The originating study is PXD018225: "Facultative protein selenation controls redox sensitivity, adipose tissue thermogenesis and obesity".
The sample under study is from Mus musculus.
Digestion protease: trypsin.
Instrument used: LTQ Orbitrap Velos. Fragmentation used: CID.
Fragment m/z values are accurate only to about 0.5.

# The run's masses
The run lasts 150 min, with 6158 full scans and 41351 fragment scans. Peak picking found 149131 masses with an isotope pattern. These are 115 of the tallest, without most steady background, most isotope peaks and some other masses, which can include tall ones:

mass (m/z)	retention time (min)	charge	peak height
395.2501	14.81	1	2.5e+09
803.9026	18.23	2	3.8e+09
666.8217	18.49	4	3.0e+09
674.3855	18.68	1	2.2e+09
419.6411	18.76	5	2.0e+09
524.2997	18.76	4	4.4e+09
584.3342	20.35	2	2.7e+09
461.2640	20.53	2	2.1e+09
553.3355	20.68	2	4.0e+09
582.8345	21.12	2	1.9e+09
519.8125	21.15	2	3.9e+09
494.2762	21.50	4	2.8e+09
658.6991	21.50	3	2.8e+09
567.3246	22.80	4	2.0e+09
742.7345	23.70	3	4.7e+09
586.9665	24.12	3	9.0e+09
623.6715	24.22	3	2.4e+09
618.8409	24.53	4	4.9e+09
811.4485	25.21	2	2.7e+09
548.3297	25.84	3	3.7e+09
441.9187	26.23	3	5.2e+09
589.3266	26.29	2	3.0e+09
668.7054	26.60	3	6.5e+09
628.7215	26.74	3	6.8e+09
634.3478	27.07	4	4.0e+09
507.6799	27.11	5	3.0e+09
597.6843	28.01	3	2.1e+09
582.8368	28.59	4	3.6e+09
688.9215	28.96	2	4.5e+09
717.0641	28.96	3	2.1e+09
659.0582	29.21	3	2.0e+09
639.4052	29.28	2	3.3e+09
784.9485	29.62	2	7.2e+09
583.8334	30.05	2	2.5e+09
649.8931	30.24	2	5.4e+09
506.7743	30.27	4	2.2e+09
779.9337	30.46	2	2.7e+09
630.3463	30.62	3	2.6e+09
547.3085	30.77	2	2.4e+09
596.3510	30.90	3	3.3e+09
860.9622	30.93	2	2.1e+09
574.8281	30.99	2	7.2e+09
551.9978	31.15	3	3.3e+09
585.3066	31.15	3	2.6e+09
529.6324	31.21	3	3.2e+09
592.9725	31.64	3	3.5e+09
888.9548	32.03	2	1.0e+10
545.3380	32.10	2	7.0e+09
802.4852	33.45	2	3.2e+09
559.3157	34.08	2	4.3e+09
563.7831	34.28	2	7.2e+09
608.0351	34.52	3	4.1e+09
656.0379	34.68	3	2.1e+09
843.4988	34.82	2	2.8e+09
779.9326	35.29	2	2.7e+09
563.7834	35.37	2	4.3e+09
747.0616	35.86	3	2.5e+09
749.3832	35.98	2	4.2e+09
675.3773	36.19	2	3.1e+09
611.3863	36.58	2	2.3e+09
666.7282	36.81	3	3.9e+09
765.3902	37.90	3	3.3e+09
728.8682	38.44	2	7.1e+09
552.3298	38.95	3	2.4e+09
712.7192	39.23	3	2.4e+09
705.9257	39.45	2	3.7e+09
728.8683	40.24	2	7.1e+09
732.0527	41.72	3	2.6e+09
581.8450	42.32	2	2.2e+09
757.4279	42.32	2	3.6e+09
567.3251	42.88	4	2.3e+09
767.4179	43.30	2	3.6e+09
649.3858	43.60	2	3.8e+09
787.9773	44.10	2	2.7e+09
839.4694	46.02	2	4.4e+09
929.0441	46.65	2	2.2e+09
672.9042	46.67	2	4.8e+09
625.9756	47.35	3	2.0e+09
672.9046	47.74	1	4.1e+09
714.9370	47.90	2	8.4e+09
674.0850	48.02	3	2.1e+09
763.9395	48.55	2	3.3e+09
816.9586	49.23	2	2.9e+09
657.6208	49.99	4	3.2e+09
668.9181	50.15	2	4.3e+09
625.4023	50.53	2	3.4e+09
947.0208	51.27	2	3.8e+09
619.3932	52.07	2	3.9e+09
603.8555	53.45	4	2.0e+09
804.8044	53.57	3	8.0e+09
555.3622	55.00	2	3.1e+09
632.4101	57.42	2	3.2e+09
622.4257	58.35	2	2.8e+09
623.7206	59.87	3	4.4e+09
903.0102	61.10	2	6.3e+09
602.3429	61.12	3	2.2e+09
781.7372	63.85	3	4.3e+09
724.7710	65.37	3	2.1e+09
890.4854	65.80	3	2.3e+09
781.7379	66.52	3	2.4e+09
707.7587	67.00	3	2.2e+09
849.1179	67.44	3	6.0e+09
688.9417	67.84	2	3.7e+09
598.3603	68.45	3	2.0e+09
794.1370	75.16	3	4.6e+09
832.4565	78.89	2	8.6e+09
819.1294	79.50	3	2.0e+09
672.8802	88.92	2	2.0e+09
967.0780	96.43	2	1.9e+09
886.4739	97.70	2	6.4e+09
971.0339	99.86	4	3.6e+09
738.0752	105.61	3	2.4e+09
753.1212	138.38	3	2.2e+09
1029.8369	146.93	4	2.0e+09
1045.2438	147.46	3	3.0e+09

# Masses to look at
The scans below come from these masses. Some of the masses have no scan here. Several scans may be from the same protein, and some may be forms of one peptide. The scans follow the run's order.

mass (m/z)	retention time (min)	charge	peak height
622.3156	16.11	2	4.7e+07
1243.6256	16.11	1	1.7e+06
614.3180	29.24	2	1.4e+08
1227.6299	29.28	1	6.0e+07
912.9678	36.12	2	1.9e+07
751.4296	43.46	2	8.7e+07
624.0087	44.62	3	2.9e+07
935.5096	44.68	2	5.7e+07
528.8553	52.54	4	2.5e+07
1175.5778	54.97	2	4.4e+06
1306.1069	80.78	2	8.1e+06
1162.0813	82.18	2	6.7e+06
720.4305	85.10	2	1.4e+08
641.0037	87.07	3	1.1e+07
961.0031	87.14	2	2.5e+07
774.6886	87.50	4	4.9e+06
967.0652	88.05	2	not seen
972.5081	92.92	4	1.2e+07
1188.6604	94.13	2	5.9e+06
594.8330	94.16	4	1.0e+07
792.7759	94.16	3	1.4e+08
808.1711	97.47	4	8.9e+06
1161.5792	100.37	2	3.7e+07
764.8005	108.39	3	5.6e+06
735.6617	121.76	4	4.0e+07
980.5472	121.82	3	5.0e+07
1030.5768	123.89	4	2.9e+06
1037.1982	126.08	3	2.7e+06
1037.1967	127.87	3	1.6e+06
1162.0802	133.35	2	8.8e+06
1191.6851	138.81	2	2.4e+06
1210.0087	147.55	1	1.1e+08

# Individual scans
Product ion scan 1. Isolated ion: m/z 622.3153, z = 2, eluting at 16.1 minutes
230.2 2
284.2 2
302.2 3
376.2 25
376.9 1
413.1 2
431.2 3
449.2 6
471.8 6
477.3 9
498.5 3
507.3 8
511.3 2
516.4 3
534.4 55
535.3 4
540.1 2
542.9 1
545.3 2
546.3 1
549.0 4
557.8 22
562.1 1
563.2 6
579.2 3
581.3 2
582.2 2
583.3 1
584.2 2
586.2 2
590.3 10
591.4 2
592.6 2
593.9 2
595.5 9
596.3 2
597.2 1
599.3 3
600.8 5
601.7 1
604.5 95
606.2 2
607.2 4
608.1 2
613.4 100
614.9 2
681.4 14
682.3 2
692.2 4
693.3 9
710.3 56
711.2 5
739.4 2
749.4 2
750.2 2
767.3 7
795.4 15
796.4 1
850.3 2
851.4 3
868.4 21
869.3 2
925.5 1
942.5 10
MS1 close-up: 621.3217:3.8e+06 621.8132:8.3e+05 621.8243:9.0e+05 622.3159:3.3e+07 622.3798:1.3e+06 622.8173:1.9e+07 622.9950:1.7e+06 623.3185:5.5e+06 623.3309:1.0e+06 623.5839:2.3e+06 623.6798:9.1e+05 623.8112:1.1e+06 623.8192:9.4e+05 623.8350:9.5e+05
Peak assignments:
  376.2 y1 +K[TMT6plex]
  477.3 y2 +T
  534.4 y3 +G
  681.4 y4 +F
  795.4 y5 +N
  942.5 y6 +M[Oxidation]
  471.8 y6++
  507.3 y7++ +A
  557.8 y8++ +T
  302.2 b3 +[Acetyl]-STA
  449.2 b4 +M[Oxidation]
  563.2 b5 +N
  710.3 b6 +F
  767.3 b7 +G
  868.4 b8 +T
  516.4 y3-H2O
  431.2 b4-H2O
  692.2 b6-H2O
  693.3 b6-NH3
  850.3 b8-H2O
  851.4 b8-NH3
  613.4 parent-H2O++
  711.2 b6 M+1
  796.4 y5 M+1
  869.3 b8 M+1
Best match: [Acetyl]-STAM[Oxidation]NFGTK[TMT6plex] (prob. 0.99)

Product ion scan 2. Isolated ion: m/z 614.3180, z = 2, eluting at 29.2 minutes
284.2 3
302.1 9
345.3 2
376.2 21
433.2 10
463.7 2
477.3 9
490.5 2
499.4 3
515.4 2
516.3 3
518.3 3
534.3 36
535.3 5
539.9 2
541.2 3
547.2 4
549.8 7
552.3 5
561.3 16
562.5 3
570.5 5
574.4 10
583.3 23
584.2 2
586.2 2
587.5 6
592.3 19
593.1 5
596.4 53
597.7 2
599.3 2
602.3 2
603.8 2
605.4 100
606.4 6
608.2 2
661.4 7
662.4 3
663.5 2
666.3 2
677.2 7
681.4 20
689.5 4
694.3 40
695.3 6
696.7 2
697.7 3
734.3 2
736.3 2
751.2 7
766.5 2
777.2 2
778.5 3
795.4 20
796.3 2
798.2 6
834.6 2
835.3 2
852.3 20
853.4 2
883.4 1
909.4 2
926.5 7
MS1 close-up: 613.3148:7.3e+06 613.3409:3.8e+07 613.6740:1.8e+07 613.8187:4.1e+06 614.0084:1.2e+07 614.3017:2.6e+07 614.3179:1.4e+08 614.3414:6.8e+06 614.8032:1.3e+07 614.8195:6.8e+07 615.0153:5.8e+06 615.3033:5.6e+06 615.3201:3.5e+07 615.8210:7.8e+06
Relative to scan 1, the neutral mass is about 15.99 Da lighter. The peaks in common include scan 1's b3, y1, y2, y3, y4 and y5. Moved by the same mass: that scan's b4 to 433.2, b5 to 547.2, b6 to 694.3, b7 to 751.2, b8 to 852.3.
Peak assignments:
  376.2 y1 +K[TMT6plex]
  477.3 y2 +T
  534.3 y3 +G
  681.4 y4 +F
  795.4 y5 +N
  926.5 y6 +M
  549.8 y8++ +TA
  302.1 b3 +[Acetyl]-STA
  433.2 b4 +M
  547.2 b5 +N
  694.3 b6 +F
  751.2 b7 +G
  852.3 b8 +T
  516.3 y3-H2O
  778.5 y5-NH3
  284.2 b3-H2O
  677.2 b6-NH3
  734.3 b7-NH3
  835.3 b8-NH3
  605.4 parent-H2O++
  535.3 y3 M+1
  695.3 b6 M+1
  796.3 y5 M+1
  853.4 b8 M+1
Best match: [Acetyl]-STAMNFGTK[TMT6plex] (prob. 0.99)

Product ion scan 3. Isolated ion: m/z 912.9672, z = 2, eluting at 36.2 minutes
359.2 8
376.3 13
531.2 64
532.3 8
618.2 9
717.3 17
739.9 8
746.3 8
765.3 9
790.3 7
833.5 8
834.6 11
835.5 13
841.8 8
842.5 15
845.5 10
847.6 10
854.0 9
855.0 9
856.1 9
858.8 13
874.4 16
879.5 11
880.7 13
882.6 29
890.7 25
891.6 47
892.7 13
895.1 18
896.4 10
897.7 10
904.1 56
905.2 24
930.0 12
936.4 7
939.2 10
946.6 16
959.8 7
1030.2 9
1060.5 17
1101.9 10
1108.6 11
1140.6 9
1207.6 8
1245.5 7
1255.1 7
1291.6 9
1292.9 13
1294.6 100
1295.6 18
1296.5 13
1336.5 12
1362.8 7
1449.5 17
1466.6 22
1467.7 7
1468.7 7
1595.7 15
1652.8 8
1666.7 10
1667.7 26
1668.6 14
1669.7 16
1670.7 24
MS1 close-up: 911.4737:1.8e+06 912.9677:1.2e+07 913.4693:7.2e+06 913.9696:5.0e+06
Peak assignments:
  376.3 y1 +K[TMT6plex]
  717.3 y3 +C[Nethylmaleimide]L
  845.5 y4 +Q
  946.6 y5 +T
  1060.5 y6 +N
  1207.6 y7 +F
  1294.6 y8 +S
  1466.6 y10 +GD
  531.2 b3 +[TMT6plex]-EGD
  618.2 b4 +S
  765.3 b5 +F
  1336.5 b9
  1449.5 b10 +L
  359.2 b1 or y1-NH3
  904.1 parent-H2O++
  532.3 b3 M+1
  1295.6 y8 M+1
  1467.7 y10 M+1
Best match: [TMT6plex]-EGDSFNTQC[Nethylmaleimide]LK[TMT6plex] (prob. 0.99)

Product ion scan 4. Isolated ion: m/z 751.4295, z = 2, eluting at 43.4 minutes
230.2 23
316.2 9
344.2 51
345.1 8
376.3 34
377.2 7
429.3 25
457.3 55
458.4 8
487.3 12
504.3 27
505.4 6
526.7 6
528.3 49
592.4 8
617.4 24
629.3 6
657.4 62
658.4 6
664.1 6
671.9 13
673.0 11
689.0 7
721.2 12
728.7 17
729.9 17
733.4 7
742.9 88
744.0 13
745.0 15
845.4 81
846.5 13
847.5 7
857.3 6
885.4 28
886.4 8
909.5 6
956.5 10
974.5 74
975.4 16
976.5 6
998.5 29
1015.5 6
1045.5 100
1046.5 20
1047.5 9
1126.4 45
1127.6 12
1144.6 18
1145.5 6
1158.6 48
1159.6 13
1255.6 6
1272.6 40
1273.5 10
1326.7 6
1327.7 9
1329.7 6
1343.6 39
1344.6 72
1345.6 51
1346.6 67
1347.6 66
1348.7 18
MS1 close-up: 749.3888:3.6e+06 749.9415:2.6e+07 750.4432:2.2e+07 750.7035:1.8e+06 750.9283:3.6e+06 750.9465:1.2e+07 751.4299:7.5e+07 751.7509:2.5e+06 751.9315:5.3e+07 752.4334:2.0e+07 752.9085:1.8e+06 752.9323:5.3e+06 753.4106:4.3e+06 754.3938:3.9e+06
Peak assignments:
  376.3 y1 +K[TMT6plex]
  504.3 y2 +Q
  617.4 y3 +L
  845.4 y4 +C[Nethylmaleimide]
  974.5 y5 +E
  1045.5 y6 +A
  1158.6 y7 +L
  344.2 b1 +[TMT6plex]-N
  457.3 b2 +L
  528.3 b3 +A
  657.4 b4 +E
  885.4 b5 +C[Nethylmaleimide]
  998.5 b6 +L
  1126.4 b7 +Q
  487.3 y2-NH3
  956.5 y5-H2O
  316.2 a1
  429.3 a2
  629.3 a4
  857.3 a5
  742.9 parent-H2O++
  377.2 y1 M+1
  458.4 b2 M+1
  505.4 y2 M+1
  658.4 b4 M+1
  846.5 y4 M+1
  886.4 b5 M+1
  975.4 y5 M+1
  1046.5 y6 M+1
  1127.6 b7 M+1
  1159.6 y7 M+1
Best match: [TMT6plex]-NLAEC[Nethylmaleimide]LQK[TMT6plex] (prob. 0.99)

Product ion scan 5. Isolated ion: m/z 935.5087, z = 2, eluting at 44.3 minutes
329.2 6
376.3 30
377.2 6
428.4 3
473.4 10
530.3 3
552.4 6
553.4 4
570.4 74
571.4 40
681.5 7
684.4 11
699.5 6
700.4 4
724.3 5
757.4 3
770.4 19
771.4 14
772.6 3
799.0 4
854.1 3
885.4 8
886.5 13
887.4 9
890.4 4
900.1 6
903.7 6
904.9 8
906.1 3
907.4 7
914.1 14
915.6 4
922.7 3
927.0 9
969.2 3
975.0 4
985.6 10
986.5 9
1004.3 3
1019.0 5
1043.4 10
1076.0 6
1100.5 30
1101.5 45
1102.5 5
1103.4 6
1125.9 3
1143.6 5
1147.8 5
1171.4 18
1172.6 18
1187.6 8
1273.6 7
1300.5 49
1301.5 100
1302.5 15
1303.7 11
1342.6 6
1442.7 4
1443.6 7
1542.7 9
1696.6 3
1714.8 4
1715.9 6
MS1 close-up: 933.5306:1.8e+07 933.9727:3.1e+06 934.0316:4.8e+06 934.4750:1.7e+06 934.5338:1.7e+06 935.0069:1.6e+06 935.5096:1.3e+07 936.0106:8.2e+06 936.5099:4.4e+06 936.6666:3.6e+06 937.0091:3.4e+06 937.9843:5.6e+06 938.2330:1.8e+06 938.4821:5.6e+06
Peak assignments:
  376.3 y1 +K[TMT6plex]
  473.4 y2 +P
  570.4 y3 +P
  699.5 y4 +E
  770.4 y5 +A
  885.4 y6 +D
  1442.7 y10
  329.2 b1 +[TMT6plex]-V
  428.4 b2 +V
  757.4 b4 +TC[Nethylmaleimide]
  886.5 b5 +E
  985.6 b6 +V
  1100.5 b7 +D
  1171.4 b8 +A
  1300.5 b9 +E
  552.4 y3-H2O
  681.5 y4-H2O
  1143.6 a8
  377.2 y1 M+1
  887.4 b5 M+1
Best match: [TMT6plex]-VVTC[Nethylmaleimide]EVDAEPPK[TMT6plex] (prob. 0.99)

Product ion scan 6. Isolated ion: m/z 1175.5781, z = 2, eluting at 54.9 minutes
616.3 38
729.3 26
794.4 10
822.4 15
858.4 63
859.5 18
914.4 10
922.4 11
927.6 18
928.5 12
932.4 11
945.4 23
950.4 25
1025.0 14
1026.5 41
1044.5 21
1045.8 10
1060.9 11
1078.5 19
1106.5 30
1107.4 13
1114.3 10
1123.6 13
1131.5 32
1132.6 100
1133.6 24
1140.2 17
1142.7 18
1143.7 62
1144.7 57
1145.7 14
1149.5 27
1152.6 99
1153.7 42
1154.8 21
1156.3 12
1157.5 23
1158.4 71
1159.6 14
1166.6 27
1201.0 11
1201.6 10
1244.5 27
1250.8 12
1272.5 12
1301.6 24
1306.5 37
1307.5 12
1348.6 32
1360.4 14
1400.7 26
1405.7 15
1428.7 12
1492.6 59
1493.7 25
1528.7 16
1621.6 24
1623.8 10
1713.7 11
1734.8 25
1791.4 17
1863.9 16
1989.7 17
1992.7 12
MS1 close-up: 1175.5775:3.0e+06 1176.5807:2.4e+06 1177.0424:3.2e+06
Peak assignments:
  822.4 y8
  950.4 y9 +Q
  1106.5 y11 +GV
  1306.5 y13 +EA
  1405.7 y14 +V
  1492.6 y15 +S
  1621.6 y16 +E
  1734.8 y17 +L
  1863.9 y18 +E
  616.3 b3 +[TMT6plex]-QEE
  729.3 b4 +L
  858.4 b5 +E
  945.4 b6 +S
  1044.5 b7 +V
  1244.5 b9 +EA
  1301.6 b10 +G
  1400.7 b11 +V
  1528.7 b12 +Q
  1713.7 b15 +GGA
  1026.5 b7-H2O
  932.4 y9-H2O or y18++
  1166.6 parent-H2O++
  859.5 b5 M+1
  1107.4 y11 M+1
  1307.5 y13 M+1
  1493.7 y15 M+1
Best match: [TMT6plex]-QEELESVEAGVQGGAFEGT[Formyl]R (prob. 0.80)

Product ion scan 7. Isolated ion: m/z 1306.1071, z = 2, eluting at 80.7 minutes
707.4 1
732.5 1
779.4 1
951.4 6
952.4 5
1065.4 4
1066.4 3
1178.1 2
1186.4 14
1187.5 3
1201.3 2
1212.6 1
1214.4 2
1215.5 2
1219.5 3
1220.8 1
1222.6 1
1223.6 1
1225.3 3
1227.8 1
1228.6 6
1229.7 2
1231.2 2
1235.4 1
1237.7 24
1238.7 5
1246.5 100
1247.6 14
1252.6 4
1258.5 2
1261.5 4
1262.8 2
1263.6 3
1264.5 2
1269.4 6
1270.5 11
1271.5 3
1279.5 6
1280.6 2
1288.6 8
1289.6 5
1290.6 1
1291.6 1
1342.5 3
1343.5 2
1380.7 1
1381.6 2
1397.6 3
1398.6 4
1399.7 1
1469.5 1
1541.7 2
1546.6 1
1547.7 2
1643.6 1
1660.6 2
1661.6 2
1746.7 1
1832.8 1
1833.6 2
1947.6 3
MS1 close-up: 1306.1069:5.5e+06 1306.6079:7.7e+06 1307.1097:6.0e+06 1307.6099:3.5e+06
Peak assignments: no assignments
Best match: none found

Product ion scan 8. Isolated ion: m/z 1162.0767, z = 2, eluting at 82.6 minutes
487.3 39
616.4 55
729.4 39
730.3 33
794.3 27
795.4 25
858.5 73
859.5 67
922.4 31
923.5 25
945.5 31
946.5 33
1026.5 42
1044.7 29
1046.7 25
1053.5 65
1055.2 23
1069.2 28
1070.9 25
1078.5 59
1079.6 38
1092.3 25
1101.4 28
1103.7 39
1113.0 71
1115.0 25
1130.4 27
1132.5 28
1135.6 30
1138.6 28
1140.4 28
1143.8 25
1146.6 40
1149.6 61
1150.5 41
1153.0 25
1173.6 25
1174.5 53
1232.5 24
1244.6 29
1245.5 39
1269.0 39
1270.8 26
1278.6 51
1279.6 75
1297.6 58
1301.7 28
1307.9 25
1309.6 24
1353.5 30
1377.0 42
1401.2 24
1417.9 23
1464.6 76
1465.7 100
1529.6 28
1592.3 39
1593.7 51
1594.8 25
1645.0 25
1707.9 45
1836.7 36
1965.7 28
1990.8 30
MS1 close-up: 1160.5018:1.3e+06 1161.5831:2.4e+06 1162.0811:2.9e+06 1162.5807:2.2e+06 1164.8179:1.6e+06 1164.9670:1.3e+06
Peak assignments:
  794.3 y8
  923.5 y9 +Q[Deamidated]
  1079.6 y11 +GV
  1279.6 y13 +EA
  1465.7 y15 +SV
  1594.8 y16 +E
  1707.9 y17 +L
  1836.7 y18 +E
  487.3 b2 +[TMT6plex]-QE
  616.4 b3 +E
  729.4 b4 +L
  858.5 b5 +E
  945.5 b6 +S
  1044.7 b7 +V
  1173.6 b8 +E
  1244.6 b9 +A
  1301.7 b10 +G
  1529.6 b12 +VQ[Deamidated]
  1132.5 y12-H2O
  1026.5 b7-H2O
  1153.0 parent-H2O++
Best match: [TMT6plex]-QEELESVEAGVQ[Deamidated]GGAFEGTR (prob. 0.80); alternatively [TMT6plex]-QEELESVEAGVQGGAFEGTR as its M+1 isotope (prob. 0.15)
The 1 Da shift has two readings: isotope or deamidation.

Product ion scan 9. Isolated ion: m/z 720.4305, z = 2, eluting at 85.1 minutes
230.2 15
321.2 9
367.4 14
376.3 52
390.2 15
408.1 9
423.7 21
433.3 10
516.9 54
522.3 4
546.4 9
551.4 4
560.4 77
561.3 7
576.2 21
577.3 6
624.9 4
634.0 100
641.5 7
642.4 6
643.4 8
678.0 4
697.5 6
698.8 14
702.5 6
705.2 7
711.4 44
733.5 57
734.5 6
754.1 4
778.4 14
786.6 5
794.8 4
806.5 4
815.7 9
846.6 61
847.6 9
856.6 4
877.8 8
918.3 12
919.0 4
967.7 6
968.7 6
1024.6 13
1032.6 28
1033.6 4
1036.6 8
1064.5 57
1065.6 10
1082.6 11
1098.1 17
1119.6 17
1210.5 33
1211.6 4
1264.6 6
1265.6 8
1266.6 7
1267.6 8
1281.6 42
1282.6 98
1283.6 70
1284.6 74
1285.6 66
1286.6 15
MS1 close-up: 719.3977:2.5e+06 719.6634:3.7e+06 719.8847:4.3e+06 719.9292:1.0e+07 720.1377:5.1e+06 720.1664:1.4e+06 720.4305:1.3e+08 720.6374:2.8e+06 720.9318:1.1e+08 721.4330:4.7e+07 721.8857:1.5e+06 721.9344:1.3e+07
Peak assignments:
  376.3 y1 +K[TMT6plex]
  733.5 y2 +K[TMT6plex]
  846.6 y3 +L
  1032.6 y4 +W
  516.9 y4++
  1119.6 y5 +S
  560.4 y5++
  634.0 y6++ +F
  321.2 b2 +[Acetyl]-MF
  408.1 b3 +S
  1064.5 b6 +WLK[TMT6plex]
  551.4 y5-H2O++
  624.9 y6-H2O++
  390.2 b3-H2O
  576.2 b4-H2O
  1036.6 a6
  711.4 parent-H2O++
  577.3 b4-H2O M+1
  734.5 y2 M+1
  847.6 y3 M+1
  1033.6 y4 M+1
  1065.6 b6 M+1
Best match: [Acetyl]-MFSWLK[TMT6plex]K[TMT6plex] (prob. 0.99)

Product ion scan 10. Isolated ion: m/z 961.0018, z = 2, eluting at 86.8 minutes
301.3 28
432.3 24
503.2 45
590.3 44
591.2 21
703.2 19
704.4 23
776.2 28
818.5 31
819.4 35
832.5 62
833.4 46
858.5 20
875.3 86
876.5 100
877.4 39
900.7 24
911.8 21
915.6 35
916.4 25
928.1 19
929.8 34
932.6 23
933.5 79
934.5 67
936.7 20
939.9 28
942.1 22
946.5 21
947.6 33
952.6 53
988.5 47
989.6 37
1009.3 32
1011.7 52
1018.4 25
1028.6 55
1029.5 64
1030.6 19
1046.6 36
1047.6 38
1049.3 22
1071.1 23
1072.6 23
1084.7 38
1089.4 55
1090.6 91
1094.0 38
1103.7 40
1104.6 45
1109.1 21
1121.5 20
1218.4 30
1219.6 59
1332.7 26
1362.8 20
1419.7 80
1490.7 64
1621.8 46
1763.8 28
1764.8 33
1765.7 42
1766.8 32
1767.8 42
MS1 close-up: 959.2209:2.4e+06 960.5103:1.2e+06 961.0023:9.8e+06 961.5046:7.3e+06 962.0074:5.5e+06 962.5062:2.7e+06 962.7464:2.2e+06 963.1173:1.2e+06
Peak assignments:
  818.5 y7
  875.3 y8 +G
  988.5 y9 +I
  1089.4 y10 +T
  1218.4 y11 +E
  301.3 b1 +[TMT6plex]-A
  432.3 b2 +M
  503.2 b3 +A
  590.3 b4 +S
  832.5 b6 +LE
  933.5 b7 +T
  1046.6 b8 +I
  1103.7 b9 +G
  704.4 y6-NH3
  858.5 y8-NH3
  1072.6 y10-NH3
  915.6 b7-H2O
  1028.6 b8-H2O
  703.2 b5 or y6-H2O
  591.2 b4 M+1
  916.4 b7-H2O M+1
  989.6 y9 M+1
Best match: [TMT6plex]-AMASLETIGPLMNGMR (prob. 0.99)

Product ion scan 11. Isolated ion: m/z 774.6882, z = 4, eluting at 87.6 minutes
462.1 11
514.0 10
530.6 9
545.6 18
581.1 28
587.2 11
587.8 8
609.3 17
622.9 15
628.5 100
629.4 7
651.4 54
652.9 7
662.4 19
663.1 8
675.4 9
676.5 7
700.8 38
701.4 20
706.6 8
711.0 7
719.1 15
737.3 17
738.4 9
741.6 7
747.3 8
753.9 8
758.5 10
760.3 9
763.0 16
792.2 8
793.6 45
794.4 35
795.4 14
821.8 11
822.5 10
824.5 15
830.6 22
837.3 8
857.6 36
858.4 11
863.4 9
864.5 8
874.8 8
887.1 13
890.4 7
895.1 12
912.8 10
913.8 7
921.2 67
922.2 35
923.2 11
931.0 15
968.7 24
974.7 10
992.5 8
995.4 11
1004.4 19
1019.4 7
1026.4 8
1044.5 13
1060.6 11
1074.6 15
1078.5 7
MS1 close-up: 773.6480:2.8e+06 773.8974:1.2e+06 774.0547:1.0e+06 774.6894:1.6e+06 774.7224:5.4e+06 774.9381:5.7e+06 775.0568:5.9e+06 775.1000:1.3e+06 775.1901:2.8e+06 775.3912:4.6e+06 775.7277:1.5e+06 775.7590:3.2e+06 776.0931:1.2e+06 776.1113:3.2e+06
Peak assignments:
  628.5 y9++
  830.6 y13++
  887.1 y14++ +L
  968.7 y15++ +Y
  1004.4 y16++ +A
  1060.6 y17++ +L
  545.6 b8++
  581.1 b9++ +A
  662.4 b10++ +Y
  719.1 b11++ +L
  921.2 b15++
  1019.4 b17++ +PV
Best match: [TMT6plex]-RILPPGLLAYLDSSDPVPEK[TMT6plex]DADR (prob. 0.55)

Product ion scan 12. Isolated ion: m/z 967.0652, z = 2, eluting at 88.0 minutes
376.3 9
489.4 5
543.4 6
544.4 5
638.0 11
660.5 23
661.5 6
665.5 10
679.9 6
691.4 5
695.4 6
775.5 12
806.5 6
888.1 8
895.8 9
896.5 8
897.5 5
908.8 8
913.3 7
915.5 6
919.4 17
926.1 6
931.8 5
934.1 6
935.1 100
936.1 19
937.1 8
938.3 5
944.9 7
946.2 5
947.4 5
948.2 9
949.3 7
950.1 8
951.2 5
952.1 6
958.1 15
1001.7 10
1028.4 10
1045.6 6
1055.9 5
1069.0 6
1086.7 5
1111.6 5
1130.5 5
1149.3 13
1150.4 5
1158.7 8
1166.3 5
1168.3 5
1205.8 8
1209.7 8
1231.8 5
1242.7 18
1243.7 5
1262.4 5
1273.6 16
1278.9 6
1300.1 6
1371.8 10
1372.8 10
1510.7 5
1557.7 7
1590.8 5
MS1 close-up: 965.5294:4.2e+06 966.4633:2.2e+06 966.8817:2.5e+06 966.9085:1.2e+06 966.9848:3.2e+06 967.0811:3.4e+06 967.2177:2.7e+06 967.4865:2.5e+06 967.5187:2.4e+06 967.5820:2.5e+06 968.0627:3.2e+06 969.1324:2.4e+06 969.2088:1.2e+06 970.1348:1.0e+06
Peak assignments:
  376.3 y1 +K[TMT6plex]
  489.4 y2 +L
  1242.7 y9
  695.4 y10++ +F
  1590.8 y12 +NS
  691.4 b4
  1231.8 b9
  1557.7 b12 +NVL
  1371.8 y10-H2O
  958.1 parent-H2O++
  1243.7 y9 M+1
  1372.8 y10-H2O M+1
Best match: [TMT6plex]-LNSFPNSIENVLK[TMT6plex] (prob. 0.90)

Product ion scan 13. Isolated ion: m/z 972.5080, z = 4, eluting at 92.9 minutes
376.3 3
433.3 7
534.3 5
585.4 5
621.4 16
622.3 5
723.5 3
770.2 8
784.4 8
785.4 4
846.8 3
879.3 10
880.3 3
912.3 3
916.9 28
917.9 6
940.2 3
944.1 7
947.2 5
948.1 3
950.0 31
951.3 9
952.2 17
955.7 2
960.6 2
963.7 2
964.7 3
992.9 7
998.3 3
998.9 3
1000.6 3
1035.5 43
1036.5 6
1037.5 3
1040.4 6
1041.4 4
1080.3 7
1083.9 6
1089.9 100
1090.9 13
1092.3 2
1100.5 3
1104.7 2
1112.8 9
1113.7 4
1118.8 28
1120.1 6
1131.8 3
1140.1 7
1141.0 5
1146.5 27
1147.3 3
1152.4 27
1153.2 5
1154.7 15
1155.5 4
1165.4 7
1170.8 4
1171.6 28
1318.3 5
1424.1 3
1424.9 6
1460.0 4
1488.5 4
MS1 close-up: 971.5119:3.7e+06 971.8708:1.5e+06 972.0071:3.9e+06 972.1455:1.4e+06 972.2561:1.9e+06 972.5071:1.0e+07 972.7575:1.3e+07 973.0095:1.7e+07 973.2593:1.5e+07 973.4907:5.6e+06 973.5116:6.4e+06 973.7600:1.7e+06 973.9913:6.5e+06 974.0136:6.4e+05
Peak assignments:
  376.3 y1 +K[TMT6plex]
  433.3 y2 +G
  534.3 y3 +T
  621.4 y4 +S
  784.4 y5 +Y
  912.3 y6 +Q
  1040.4 y8 +AG
  723.5 b11++
  1154.7 b17++
  1318.3 b20++ +PMV
  879.3 b20+++
  916.9 b21+++ +L
  950.0 b22+++ +V
  1035.5 b25+++ +AGQ
  1089.9 b26+++ +Y
  1118.8 b27+++ +S
  1152.4 b28+++ +T
  622.3 y4 M+1
  785.4 y5 M+1
  1041.4 y8 M+1
Best match: [TMT6plex]-FGS[Formyl]FHSPALEDADFDGK[TMT6plex]PMVLVAGQYSTGK[TMT6plex] (prob. 0.40); alternatively [TMT6plex]-FGSFHS[Formyl]PALEDADFDGK[TMT6plex]PMVLVAGQYSTGK[TMT6plex] (prob. 0.40)
The doubt is over which residue is modified.

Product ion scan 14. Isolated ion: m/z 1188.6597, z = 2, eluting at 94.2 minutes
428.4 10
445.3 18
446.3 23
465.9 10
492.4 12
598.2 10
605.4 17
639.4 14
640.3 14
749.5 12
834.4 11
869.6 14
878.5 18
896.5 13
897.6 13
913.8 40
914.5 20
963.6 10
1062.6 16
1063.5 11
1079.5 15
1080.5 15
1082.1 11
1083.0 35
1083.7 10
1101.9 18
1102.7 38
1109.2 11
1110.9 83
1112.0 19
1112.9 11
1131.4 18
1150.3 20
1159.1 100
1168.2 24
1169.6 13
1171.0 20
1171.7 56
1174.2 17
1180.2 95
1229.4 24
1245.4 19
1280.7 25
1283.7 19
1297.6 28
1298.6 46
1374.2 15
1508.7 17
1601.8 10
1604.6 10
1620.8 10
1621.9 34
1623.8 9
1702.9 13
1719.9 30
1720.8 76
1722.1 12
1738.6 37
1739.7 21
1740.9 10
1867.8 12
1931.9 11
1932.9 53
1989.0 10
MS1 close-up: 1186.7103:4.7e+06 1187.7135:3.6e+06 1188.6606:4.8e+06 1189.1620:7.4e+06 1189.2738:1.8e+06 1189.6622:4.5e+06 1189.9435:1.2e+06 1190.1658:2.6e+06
Peak assignments:
  445.3 y3 +NRR
  869.6 y7
  1079.5 y9 +PL
  492.4 b2 +[TMT6plex]-VY
  605.4 b3 +I
  749.5 b5 +GS
  896.5 b6 +F
  1169.6 b8 +WS
  1297.6 b9 +Q
  1620.8 b12 +PLL
  1719.9 b13 +V
  1931.9 b15 +PD
  640.3 y5-NH3
  1062.6 y9-NH3
  1867.8 y16-NH3
  878.5 b6-H2O
  1280.7 b9-NH3
  1702.9 b13-NH3
  1063.5 y9-NH3 M+1
Best match: [TMT6plex]-VYIGSFWSQPLLVPDNRR (prob. 0.99)

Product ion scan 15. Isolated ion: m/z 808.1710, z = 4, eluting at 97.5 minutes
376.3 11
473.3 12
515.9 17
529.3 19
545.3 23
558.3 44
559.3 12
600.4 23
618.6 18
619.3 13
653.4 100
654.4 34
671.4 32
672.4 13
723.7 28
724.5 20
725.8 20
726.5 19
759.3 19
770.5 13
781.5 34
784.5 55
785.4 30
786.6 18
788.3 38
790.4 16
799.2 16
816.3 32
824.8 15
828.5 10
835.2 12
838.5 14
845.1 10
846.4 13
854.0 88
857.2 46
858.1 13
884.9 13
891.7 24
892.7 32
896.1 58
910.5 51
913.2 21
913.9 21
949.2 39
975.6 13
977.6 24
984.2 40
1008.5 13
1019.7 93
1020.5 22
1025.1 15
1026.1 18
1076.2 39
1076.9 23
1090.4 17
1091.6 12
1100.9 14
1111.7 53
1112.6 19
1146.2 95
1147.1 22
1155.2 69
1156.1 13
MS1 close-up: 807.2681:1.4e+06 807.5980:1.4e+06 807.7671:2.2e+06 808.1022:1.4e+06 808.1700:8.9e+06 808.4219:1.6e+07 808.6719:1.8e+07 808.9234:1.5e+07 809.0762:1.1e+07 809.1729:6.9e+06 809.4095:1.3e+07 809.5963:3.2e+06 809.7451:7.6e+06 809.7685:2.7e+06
Peak assignments:
  376.3 y1 +K[TMT6plex]
  558.3 y3 +E[Dehydrated]A
  671.4 y4 +I
  784.5 y5 +L
  1008.5 y7 +SH
  770.5 y12++
  835.2 y13++ +E
  892.7 y14++ +D
  1100.9 y18++
  896.1 y22+++
  545.3 b3 +[TMT6plex]-LSD
  759.3 b5 +VD
  515.9 b7++ +RD
  781.5 b12++
  846.4 b13++ +E
  910.5 b14++ +E
  984.2 b15++ +F
  1019.7 b16++ +A
  1076.2 b17++ +L
  1111.7 b18++ +A
  1155.2 b19++ +S
  816.3 b20+++ +H
  854.0 b21+++ +L
  559.3 y3 M+1
  672.4 y4 M+1
  785.4 y5 M+1
Best match: [TMT6plex]-LSDVDRDGMLDDEEFALASHLIE[Dehydrated]AK[TMT6plex] (prob. 0.85)

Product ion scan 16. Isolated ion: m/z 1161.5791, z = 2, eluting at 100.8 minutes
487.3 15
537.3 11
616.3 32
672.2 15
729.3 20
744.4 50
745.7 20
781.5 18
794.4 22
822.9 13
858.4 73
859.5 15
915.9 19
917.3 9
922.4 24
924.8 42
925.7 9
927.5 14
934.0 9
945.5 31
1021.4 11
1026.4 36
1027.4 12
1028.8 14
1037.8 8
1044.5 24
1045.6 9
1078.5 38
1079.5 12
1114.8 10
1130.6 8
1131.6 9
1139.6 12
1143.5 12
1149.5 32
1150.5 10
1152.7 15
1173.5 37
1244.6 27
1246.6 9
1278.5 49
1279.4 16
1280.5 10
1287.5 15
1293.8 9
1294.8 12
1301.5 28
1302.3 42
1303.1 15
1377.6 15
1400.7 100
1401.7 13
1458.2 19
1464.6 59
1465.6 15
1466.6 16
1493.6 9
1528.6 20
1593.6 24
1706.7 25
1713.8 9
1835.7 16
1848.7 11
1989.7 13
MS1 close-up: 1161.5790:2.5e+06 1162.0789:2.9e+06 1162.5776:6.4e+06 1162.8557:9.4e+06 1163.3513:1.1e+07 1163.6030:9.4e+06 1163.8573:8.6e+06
Peak assignments:
  794.4 y8
  922.4 y9 +Q
  1021.4 y10 +V
  1078.5 y11 +G
  1149.5 y12 +A
  1278.5 y13 +E
  1377.6 y14 +V
  1464.6 y15 +S
  1593.6 y16 +E
  1706.7 y17 +L
  487.3 b2 +[TMT6plex]-QE
  616.3 b3 +E
  729.3 b4 +L
  858.4 b5 +E
  945.5 b6 +S
  1044.5 b7 +V
  1173.5 b8 +E
  1244.6 b9 +A
  1301.5 b10 +G
  1400.7 b11 +V
  1528.6 b12 +Q
  1713.8 b15 +GGA
  927.5 b6-H2O
  1026.4 b7-H2O
  1152.7 parent-H2O++
  859.5 b5 M+1
  1045.6 b7 M+1
  1079.5 y11 M+1
  1150.5 y12 M+1
  1279.4 y13 M+1
  1401.7 b11 M+1
  1465.6 y15 M+1
Best match: [TMT6plex]-QEELESVEAGVQGGAFEGTR (prob. 0.99)

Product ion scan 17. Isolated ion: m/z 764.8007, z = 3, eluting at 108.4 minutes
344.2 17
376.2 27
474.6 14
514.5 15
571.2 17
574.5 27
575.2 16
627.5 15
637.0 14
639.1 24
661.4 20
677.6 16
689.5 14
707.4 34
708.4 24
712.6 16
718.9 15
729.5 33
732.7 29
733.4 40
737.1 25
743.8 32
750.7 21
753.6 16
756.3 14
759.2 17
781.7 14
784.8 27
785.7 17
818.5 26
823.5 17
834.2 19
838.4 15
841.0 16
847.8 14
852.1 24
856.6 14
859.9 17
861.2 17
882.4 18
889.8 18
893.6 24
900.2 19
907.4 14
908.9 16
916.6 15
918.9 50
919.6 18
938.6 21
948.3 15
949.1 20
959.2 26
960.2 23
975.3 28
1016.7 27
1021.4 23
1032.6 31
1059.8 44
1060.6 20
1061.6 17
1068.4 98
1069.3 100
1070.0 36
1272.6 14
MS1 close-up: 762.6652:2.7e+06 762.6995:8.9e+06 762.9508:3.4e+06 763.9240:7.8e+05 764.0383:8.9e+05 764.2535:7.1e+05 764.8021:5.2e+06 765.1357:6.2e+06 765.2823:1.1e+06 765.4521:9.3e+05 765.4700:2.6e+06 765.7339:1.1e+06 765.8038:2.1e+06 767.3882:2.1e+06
Peak assignments:
  376.2 y1 +K[TMT6plex]
  474.6 y4++ +K[TMT6plex]LT
  574.5 y6++ +AE
  639.1 y7++ +E
  918.9 y12++
  975.3 y13++ +I
  344.2 b1 +[TMT6plex]-N
  514.5 b3 +IG
  627.5 b4 +I
  1016.7 b7 +LFE
  852.1 b11++
  908.9 b12++ +L
  959.2 b13++ +T
Best match: [TMT6plex]-NIGILFEEAEK[TMT6plex]LTK[TMT6plex] (prob. 0.99)

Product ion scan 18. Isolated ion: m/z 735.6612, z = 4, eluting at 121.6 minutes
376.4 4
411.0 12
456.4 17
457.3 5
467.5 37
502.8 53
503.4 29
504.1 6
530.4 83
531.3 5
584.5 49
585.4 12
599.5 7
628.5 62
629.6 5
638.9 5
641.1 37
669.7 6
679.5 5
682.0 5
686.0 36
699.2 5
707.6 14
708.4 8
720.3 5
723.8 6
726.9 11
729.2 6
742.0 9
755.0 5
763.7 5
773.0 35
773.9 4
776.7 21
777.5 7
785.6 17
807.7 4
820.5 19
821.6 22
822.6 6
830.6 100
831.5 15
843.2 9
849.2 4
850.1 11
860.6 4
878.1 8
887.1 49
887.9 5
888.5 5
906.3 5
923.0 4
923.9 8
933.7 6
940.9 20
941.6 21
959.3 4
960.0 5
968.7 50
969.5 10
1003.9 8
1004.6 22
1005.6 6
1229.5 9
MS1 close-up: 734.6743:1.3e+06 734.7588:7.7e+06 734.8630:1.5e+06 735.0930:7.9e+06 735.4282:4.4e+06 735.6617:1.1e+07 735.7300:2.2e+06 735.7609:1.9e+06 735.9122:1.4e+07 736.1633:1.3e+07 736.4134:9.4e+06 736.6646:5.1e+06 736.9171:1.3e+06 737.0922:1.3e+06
Peak assignments:
  530.4 y7++
  628.5 y9++ +PV
  686.0 y10++ +D
  773.0 y12++ +SS
  830.6 y13++ +D
  887.1 y14++ +L
  968.7 y15++ +Y
  1003.9 y16++ +A
  456.4 b2 +[TMT6plex]-IL
  820.5 b6
  411.0 b6++
  933.7 b7 +L
  467.5 b7++
  584.5 b9++ +AY
  641.1 b10++ +L
  742.0 b12++ +DS
  785.6 b13++ +S
  843.2 b14++ +D
  940.9 b16++ +PV
  821.6 y13-H2O++
  878.1 y14-H2O++
  776.7 b13-H2O++
  707.6 b5 or y17+++
  457.3 b2 M+1
Best match: [TMT6plex]-ILPPGLLAYLDSSDPVPEK[TMT6plex]DADR (prob. 0.99)

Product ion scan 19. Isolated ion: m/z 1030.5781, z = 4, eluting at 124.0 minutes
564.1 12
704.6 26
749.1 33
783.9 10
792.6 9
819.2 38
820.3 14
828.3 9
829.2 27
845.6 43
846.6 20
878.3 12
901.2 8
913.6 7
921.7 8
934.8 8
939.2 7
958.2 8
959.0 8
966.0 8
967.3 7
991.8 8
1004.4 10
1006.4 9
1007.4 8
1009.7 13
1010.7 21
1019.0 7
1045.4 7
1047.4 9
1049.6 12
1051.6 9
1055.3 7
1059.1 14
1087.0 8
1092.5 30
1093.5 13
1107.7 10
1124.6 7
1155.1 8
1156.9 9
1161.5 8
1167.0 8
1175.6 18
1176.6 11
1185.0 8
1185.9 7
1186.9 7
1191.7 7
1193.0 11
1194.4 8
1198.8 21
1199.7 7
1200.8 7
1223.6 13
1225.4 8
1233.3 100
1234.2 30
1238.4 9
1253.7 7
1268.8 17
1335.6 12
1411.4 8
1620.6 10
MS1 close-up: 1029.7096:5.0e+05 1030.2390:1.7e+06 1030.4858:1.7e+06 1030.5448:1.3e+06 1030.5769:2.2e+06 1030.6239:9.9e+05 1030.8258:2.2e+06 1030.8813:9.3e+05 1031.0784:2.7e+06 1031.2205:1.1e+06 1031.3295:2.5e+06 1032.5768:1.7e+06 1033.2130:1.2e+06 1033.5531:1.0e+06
Peak assignments:
  845.6 y6
  1049.6 y19++
  1185.0 y22++ +AAQ
  1233.3 y23++ +P
  1268.8 y24++ +A
  913.6 b7
  749.1 b13++
  792.6 b14++ +S
  1253.7 b24++
  1194.4 b23-H2O++
  846.6 y6 M+1
Best match: [TMT6plex]-DSTPVIANVVSLASAPAAQPTANTNSVLQGAVPTVTAK[TMT6plex] (prob. 0.60)

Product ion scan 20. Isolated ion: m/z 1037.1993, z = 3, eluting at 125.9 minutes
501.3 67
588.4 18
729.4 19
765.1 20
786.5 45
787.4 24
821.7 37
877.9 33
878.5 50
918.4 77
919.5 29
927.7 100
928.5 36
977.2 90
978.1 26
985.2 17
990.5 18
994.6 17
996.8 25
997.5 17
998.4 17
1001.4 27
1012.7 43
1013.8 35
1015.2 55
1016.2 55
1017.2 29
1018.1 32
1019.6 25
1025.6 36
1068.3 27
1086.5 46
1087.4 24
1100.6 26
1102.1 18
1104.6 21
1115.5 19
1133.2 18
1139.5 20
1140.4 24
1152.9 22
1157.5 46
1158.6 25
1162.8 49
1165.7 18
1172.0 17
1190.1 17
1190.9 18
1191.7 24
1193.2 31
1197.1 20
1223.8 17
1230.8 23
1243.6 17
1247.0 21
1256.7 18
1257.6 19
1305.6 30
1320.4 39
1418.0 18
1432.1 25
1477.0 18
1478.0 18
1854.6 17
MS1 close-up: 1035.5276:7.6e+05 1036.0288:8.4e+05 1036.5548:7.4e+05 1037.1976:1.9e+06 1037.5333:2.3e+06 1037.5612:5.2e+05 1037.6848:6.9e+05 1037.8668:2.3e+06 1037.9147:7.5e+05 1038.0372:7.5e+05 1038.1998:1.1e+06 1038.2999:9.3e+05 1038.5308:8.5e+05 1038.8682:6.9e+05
Peak assignments:
  501.3 y4
  786.5 y7 +GPM
  1086.5 y10 +AND
  1157.5 y11 +A
  1256.7 y12 +V
  588.4 b3 +[TMT6plex]-NMI
  918.4 b7
  1243.6 b10 +PLD
  821.7 b13++ +GC[Nethylmaleimide]I
  877.9 b14++ +L
  927.7 b15++ +V
  977.2 b16++ +V
  1012.7 b17++ +A
  1162.8 b20++ +AND
  1305.6 b23++ +GPM
  1418.0 b25++ +PQ
  1139.5 y11-H2O
  1140.4 y11-NH3
  1230.8 b22-H2O++
  1100.6 a9
  729.4 y6 or b5-NH3
  997.5 b8-H2O or y9-H2O
  787.4 y7 M+1
  919.5 b7 M+1
  1087.4 y10 M+1
  1158.6 y11 M+1
Best match: [TMT6plex]-NMITGTAPLDGC[Nethylmaleimide]ILVVAANDGPMPQTR (prob. 0.90)

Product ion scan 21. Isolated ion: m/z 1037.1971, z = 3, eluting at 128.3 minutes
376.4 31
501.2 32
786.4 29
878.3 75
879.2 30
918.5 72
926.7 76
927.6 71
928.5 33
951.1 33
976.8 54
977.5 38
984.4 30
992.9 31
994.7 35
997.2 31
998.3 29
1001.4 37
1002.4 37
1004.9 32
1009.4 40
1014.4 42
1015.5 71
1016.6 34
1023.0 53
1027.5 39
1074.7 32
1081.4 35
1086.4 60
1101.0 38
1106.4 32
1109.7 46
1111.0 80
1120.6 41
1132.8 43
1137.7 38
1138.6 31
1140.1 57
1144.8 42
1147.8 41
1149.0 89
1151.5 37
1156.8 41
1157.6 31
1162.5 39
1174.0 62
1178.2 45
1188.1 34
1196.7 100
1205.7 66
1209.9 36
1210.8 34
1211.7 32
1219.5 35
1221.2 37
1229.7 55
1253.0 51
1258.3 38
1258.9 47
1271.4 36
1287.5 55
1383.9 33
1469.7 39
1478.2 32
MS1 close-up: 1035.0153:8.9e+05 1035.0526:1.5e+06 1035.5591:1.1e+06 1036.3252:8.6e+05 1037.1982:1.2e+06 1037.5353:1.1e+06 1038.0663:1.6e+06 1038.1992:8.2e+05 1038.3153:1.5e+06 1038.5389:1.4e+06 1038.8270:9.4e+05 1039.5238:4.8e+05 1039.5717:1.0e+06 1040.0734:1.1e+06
The same precursor as scan 20, but 2 min later. Shared peaks include scan 20's b7, b14++, b16++, b20++, y4, y7 and y10.
Peak assignments:
  501.2 y4
  786.4 y7 +GPM
  1086.4 y10 +AND
  1383.9 y26++
  918.5 b7
  878.3 b14++
  977.5 b16++ +VV
  1162.5 b20++
  1015.5 y9 or b8
Best match: [TMT6plex]-NMITGTAPLDGC[Nethylmaleimide]ILVVAANDGPMPQTR (prob. 0.90)

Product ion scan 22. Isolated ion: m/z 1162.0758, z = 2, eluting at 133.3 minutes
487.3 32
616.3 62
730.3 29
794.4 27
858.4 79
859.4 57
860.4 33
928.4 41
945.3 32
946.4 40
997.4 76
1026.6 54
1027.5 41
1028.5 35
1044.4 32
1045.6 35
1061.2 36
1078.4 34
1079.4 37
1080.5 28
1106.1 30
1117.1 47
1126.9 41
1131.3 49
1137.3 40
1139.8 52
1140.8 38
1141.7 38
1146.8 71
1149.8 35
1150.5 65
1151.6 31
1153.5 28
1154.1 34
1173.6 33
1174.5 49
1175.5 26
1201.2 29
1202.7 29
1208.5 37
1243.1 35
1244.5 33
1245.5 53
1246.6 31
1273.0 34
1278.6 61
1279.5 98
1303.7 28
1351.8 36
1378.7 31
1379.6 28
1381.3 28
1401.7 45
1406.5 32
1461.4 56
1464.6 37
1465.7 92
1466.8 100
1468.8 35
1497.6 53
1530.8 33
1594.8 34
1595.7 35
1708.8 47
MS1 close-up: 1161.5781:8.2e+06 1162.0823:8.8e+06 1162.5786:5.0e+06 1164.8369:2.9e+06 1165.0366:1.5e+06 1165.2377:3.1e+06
Compared with scan 16, this peptide measures about 0.99 Da heavier. Shared peaks include that scan's b2, b3, b5, b7, b8, b9 and y8.
Peak assignments:
  794.4 y8
  1079.4 y11 +GVQ[Deamidated]
  1150.5 y12 +A
  1279.5 y13 +E
  1378.7 y14 +V
  1465.7 y15 +S
  1594.8 y16 +E
  487.3 b2 +[TMT6plex]-QE
  616.3 b3 +E
  858.4 b5 +LE
  1044.4 b7 +SV
  1173.6 b8 +E
  1244.5 b9 +A
  928.4 b6-NH3
  1080.5 y11 M+1
  1151.6 y12 M+1
  1379.6 y14 M+1
  1466.8 y15 M+1
  1595.7 y16 M+1
Best match: [TMT6plex]-QEELESVEAGVQ[Deamidated]GGAFEGTR (prob. 0.55)

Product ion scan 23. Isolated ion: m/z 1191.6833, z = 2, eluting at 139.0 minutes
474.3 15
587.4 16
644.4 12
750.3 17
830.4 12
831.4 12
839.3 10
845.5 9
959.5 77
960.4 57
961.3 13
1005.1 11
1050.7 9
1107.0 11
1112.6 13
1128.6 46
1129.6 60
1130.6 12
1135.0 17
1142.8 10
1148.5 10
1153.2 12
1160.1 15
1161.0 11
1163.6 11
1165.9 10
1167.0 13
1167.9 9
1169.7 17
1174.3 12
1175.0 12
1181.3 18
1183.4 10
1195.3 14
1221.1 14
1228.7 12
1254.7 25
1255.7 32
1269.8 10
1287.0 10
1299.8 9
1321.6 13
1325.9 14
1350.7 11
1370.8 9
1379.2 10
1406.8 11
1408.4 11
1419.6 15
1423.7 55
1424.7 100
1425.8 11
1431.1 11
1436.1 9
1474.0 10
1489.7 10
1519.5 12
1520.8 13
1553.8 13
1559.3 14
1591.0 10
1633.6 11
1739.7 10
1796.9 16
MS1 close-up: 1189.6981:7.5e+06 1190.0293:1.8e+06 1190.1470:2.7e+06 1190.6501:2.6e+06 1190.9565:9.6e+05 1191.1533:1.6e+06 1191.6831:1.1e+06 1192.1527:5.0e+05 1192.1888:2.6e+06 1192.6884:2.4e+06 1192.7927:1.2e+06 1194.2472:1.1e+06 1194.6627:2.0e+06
Peak assignments:
  1128.6 y8
  1423.7 y11 +PVV
  474.3 b2 +[TMT6plex]-LM
  587.4 b3 +L
  644.4 b4 +G
  830.4 b5 +W
  959.5 b6 +E
  1254.7 b9 +PVV
  1406.8 y11-NH3
  960.4 b6 M+1
Best match: [TMT6plex]-LMLGWEPVVPLEEGLNK[TMT6plex] (prob. 0.90)

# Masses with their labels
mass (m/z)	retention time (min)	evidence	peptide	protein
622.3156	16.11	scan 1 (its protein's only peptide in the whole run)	[Acetyl]-STAM[Oxidation]NFGTK[TMT6plex]	Cox19 (rests on one peptide)
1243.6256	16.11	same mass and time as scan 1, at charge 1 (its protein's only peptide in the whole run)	[Acetyl]-STAM[Oxidation]NFGTK[TMT6plex]	Cox19 (rests on one peptide)
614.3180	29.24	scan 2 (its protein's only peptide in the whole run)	[Acetyl]-STAMNFGTK[TMT6plex]	Cox19 (rests on one peptide)
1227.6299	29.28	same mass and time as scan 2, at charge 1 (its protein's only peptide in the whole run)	[Acetyl]-STAMNFGTK[TMT6plex]	Cox19 (rests on one peptide)
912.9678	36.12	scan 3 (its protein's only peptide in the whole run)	[TMT6plex]-EGDSFNTQC[Nethylmaleimide]LK[TMT6plex]	Trappc12 (rests on one peptide)
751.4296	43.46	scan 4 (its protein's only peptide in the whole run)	[TMT6plex]-NLAEC[Nethylmaleimide]LQK[TMT6plex]	Mrpl58 (rests on one peptide)
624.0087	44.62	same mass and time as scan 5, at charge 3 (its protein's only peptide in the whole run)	[TMT6plex]-VVTC[Nethylmaleimide]EVDAEPPK[TMT6plex]	Comtd1 (rests on one peptide)
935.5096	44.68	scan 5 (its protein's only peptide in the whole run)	[TMT6plex]-VVTC[Nethylmaleimide]EVDAEPPK[TMT6plex]	Comtd1 (rests on one peptide)
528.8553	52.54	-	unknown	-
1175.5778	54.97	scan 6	[TMT6plex]-QEELESVEAGVQGGAFEGT[Formyl]R (uncertain)	Ehd2, if the peptide is right
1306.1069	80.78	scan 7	unknown	-
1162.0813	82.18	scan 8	[TMT6plex]-QEELESVEAGVQ[Deamidated]GGAFEGTR (uncertain)	Ehd2
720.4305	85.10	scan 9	[Acetyl]-MFSWLK[TMT6plex]K[TMT6plex]	Ehd2
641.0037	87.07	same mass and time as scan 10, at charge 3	[TMT6plex]-AMASLETIGPLMNGMR	Dnajc13
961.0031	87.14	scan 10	[TMT6plex]-AMASLETIGPLMNGMR	Dnajc13
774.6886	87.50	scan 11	[TMT6plex]-RILPPGLLAYLDSSDPVPEK[TMT6plex]DADR (uncertain)	Dnajc13, if the peptide is right
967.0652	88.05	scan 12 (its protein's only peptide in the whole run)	[TMT6plex]-LNSFPNSIENVLK[TMT6plex]	Psme4 (rests on one peptide)
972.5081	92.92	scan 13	[TMT6plex]-FGS[Formyl]FHSPALEDADFDGK[TMT6plex]PMVLVAGQYSTGK[TMT6plex] (only a guess)	Ehd2, if the peptide is right
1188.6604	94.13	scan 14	[TMT6plex]-VYIGSFWSQPLLVPDNRR	Ehd2
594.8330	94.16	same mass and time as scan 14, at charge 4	[TMT6plex]-VYIGSFWSQPLLVPDNRR	Ehd2
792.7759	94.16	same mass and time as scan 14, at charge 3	[TMT6plex]-VYIGSFWSQPLLVPDNRR	Ehd2
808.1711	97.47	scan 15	[TMT6plex]-LSDVDRDGMLDDEEFALASHLIE[Dehydrated]AK[TMT6plex]	Ehd2
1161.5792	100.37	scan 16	[TMT6plex]-QEELESVEAGVQGGAFEGTR	Ehd2
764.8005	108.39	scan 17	[TMT6plex]-NIGILFEEAEK[TMT6plex]LTK[TMT6plex]	Lamb1
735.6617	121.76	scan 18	[TMT6plex]-ILPPGLLAYLDSSDPVPEK[TMT6plex]DADR	Dnajc13
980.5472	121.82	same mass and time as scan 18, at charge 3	[TMT6plex]-ILPPGLLAYLDSSDPVPEK[TMT6plex]DADR	Dnajc13
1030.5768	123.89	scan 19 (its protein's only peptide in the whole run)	[TMT6plex]-DSTPVIANVVSLASAPAAQPTANTNSVLQGAVPTVTAK[TMT6plex] (uncertain)	Zmym4, if the peptide is right (rests on one peptide)
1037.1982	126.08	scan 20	[TMT6plex]-NMITGTAPLDGC[Nethylmaleimide]ILVVAANDGPMPQTR	Tufm
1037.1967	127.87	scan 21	[TMT6plex]-NMITGTAPLDGC[Nethylmaleimide]ILVVAANDGPMPQTR	Tufm
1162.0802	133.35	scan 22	[TMT6plex]-QEELESVEAGVQ[Deamidated]GGAFEGTR (uncertain)	Ehd2, if the peptide is right
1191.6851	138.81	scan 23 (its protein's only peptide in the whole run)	[TMT6plex]-LMLGWEPVVPLEEGLNK[TMT6plex]	Uxs1 (rests on one peptide)
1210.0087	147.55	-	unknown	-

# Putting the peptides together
- Scans 8, 9, 14, 15 and 16: 4 peptides of EH domain-containing protein 2 (Ehd2, Q8BH64). These scans cover residues 1-7, 252-269, 399-418 and 492-516 of its 543 residues. Scans 6, 13 and 22 may belong here too.
- Scans 10 and 18: 2 peptides of DnaJ heat shock protein family (Hsp40) member C13 (Dnajc13, D4AFX7). These scans cover residues 655-677 and 2090-2105 of its 2248 residues. Scan 11 may belong here too.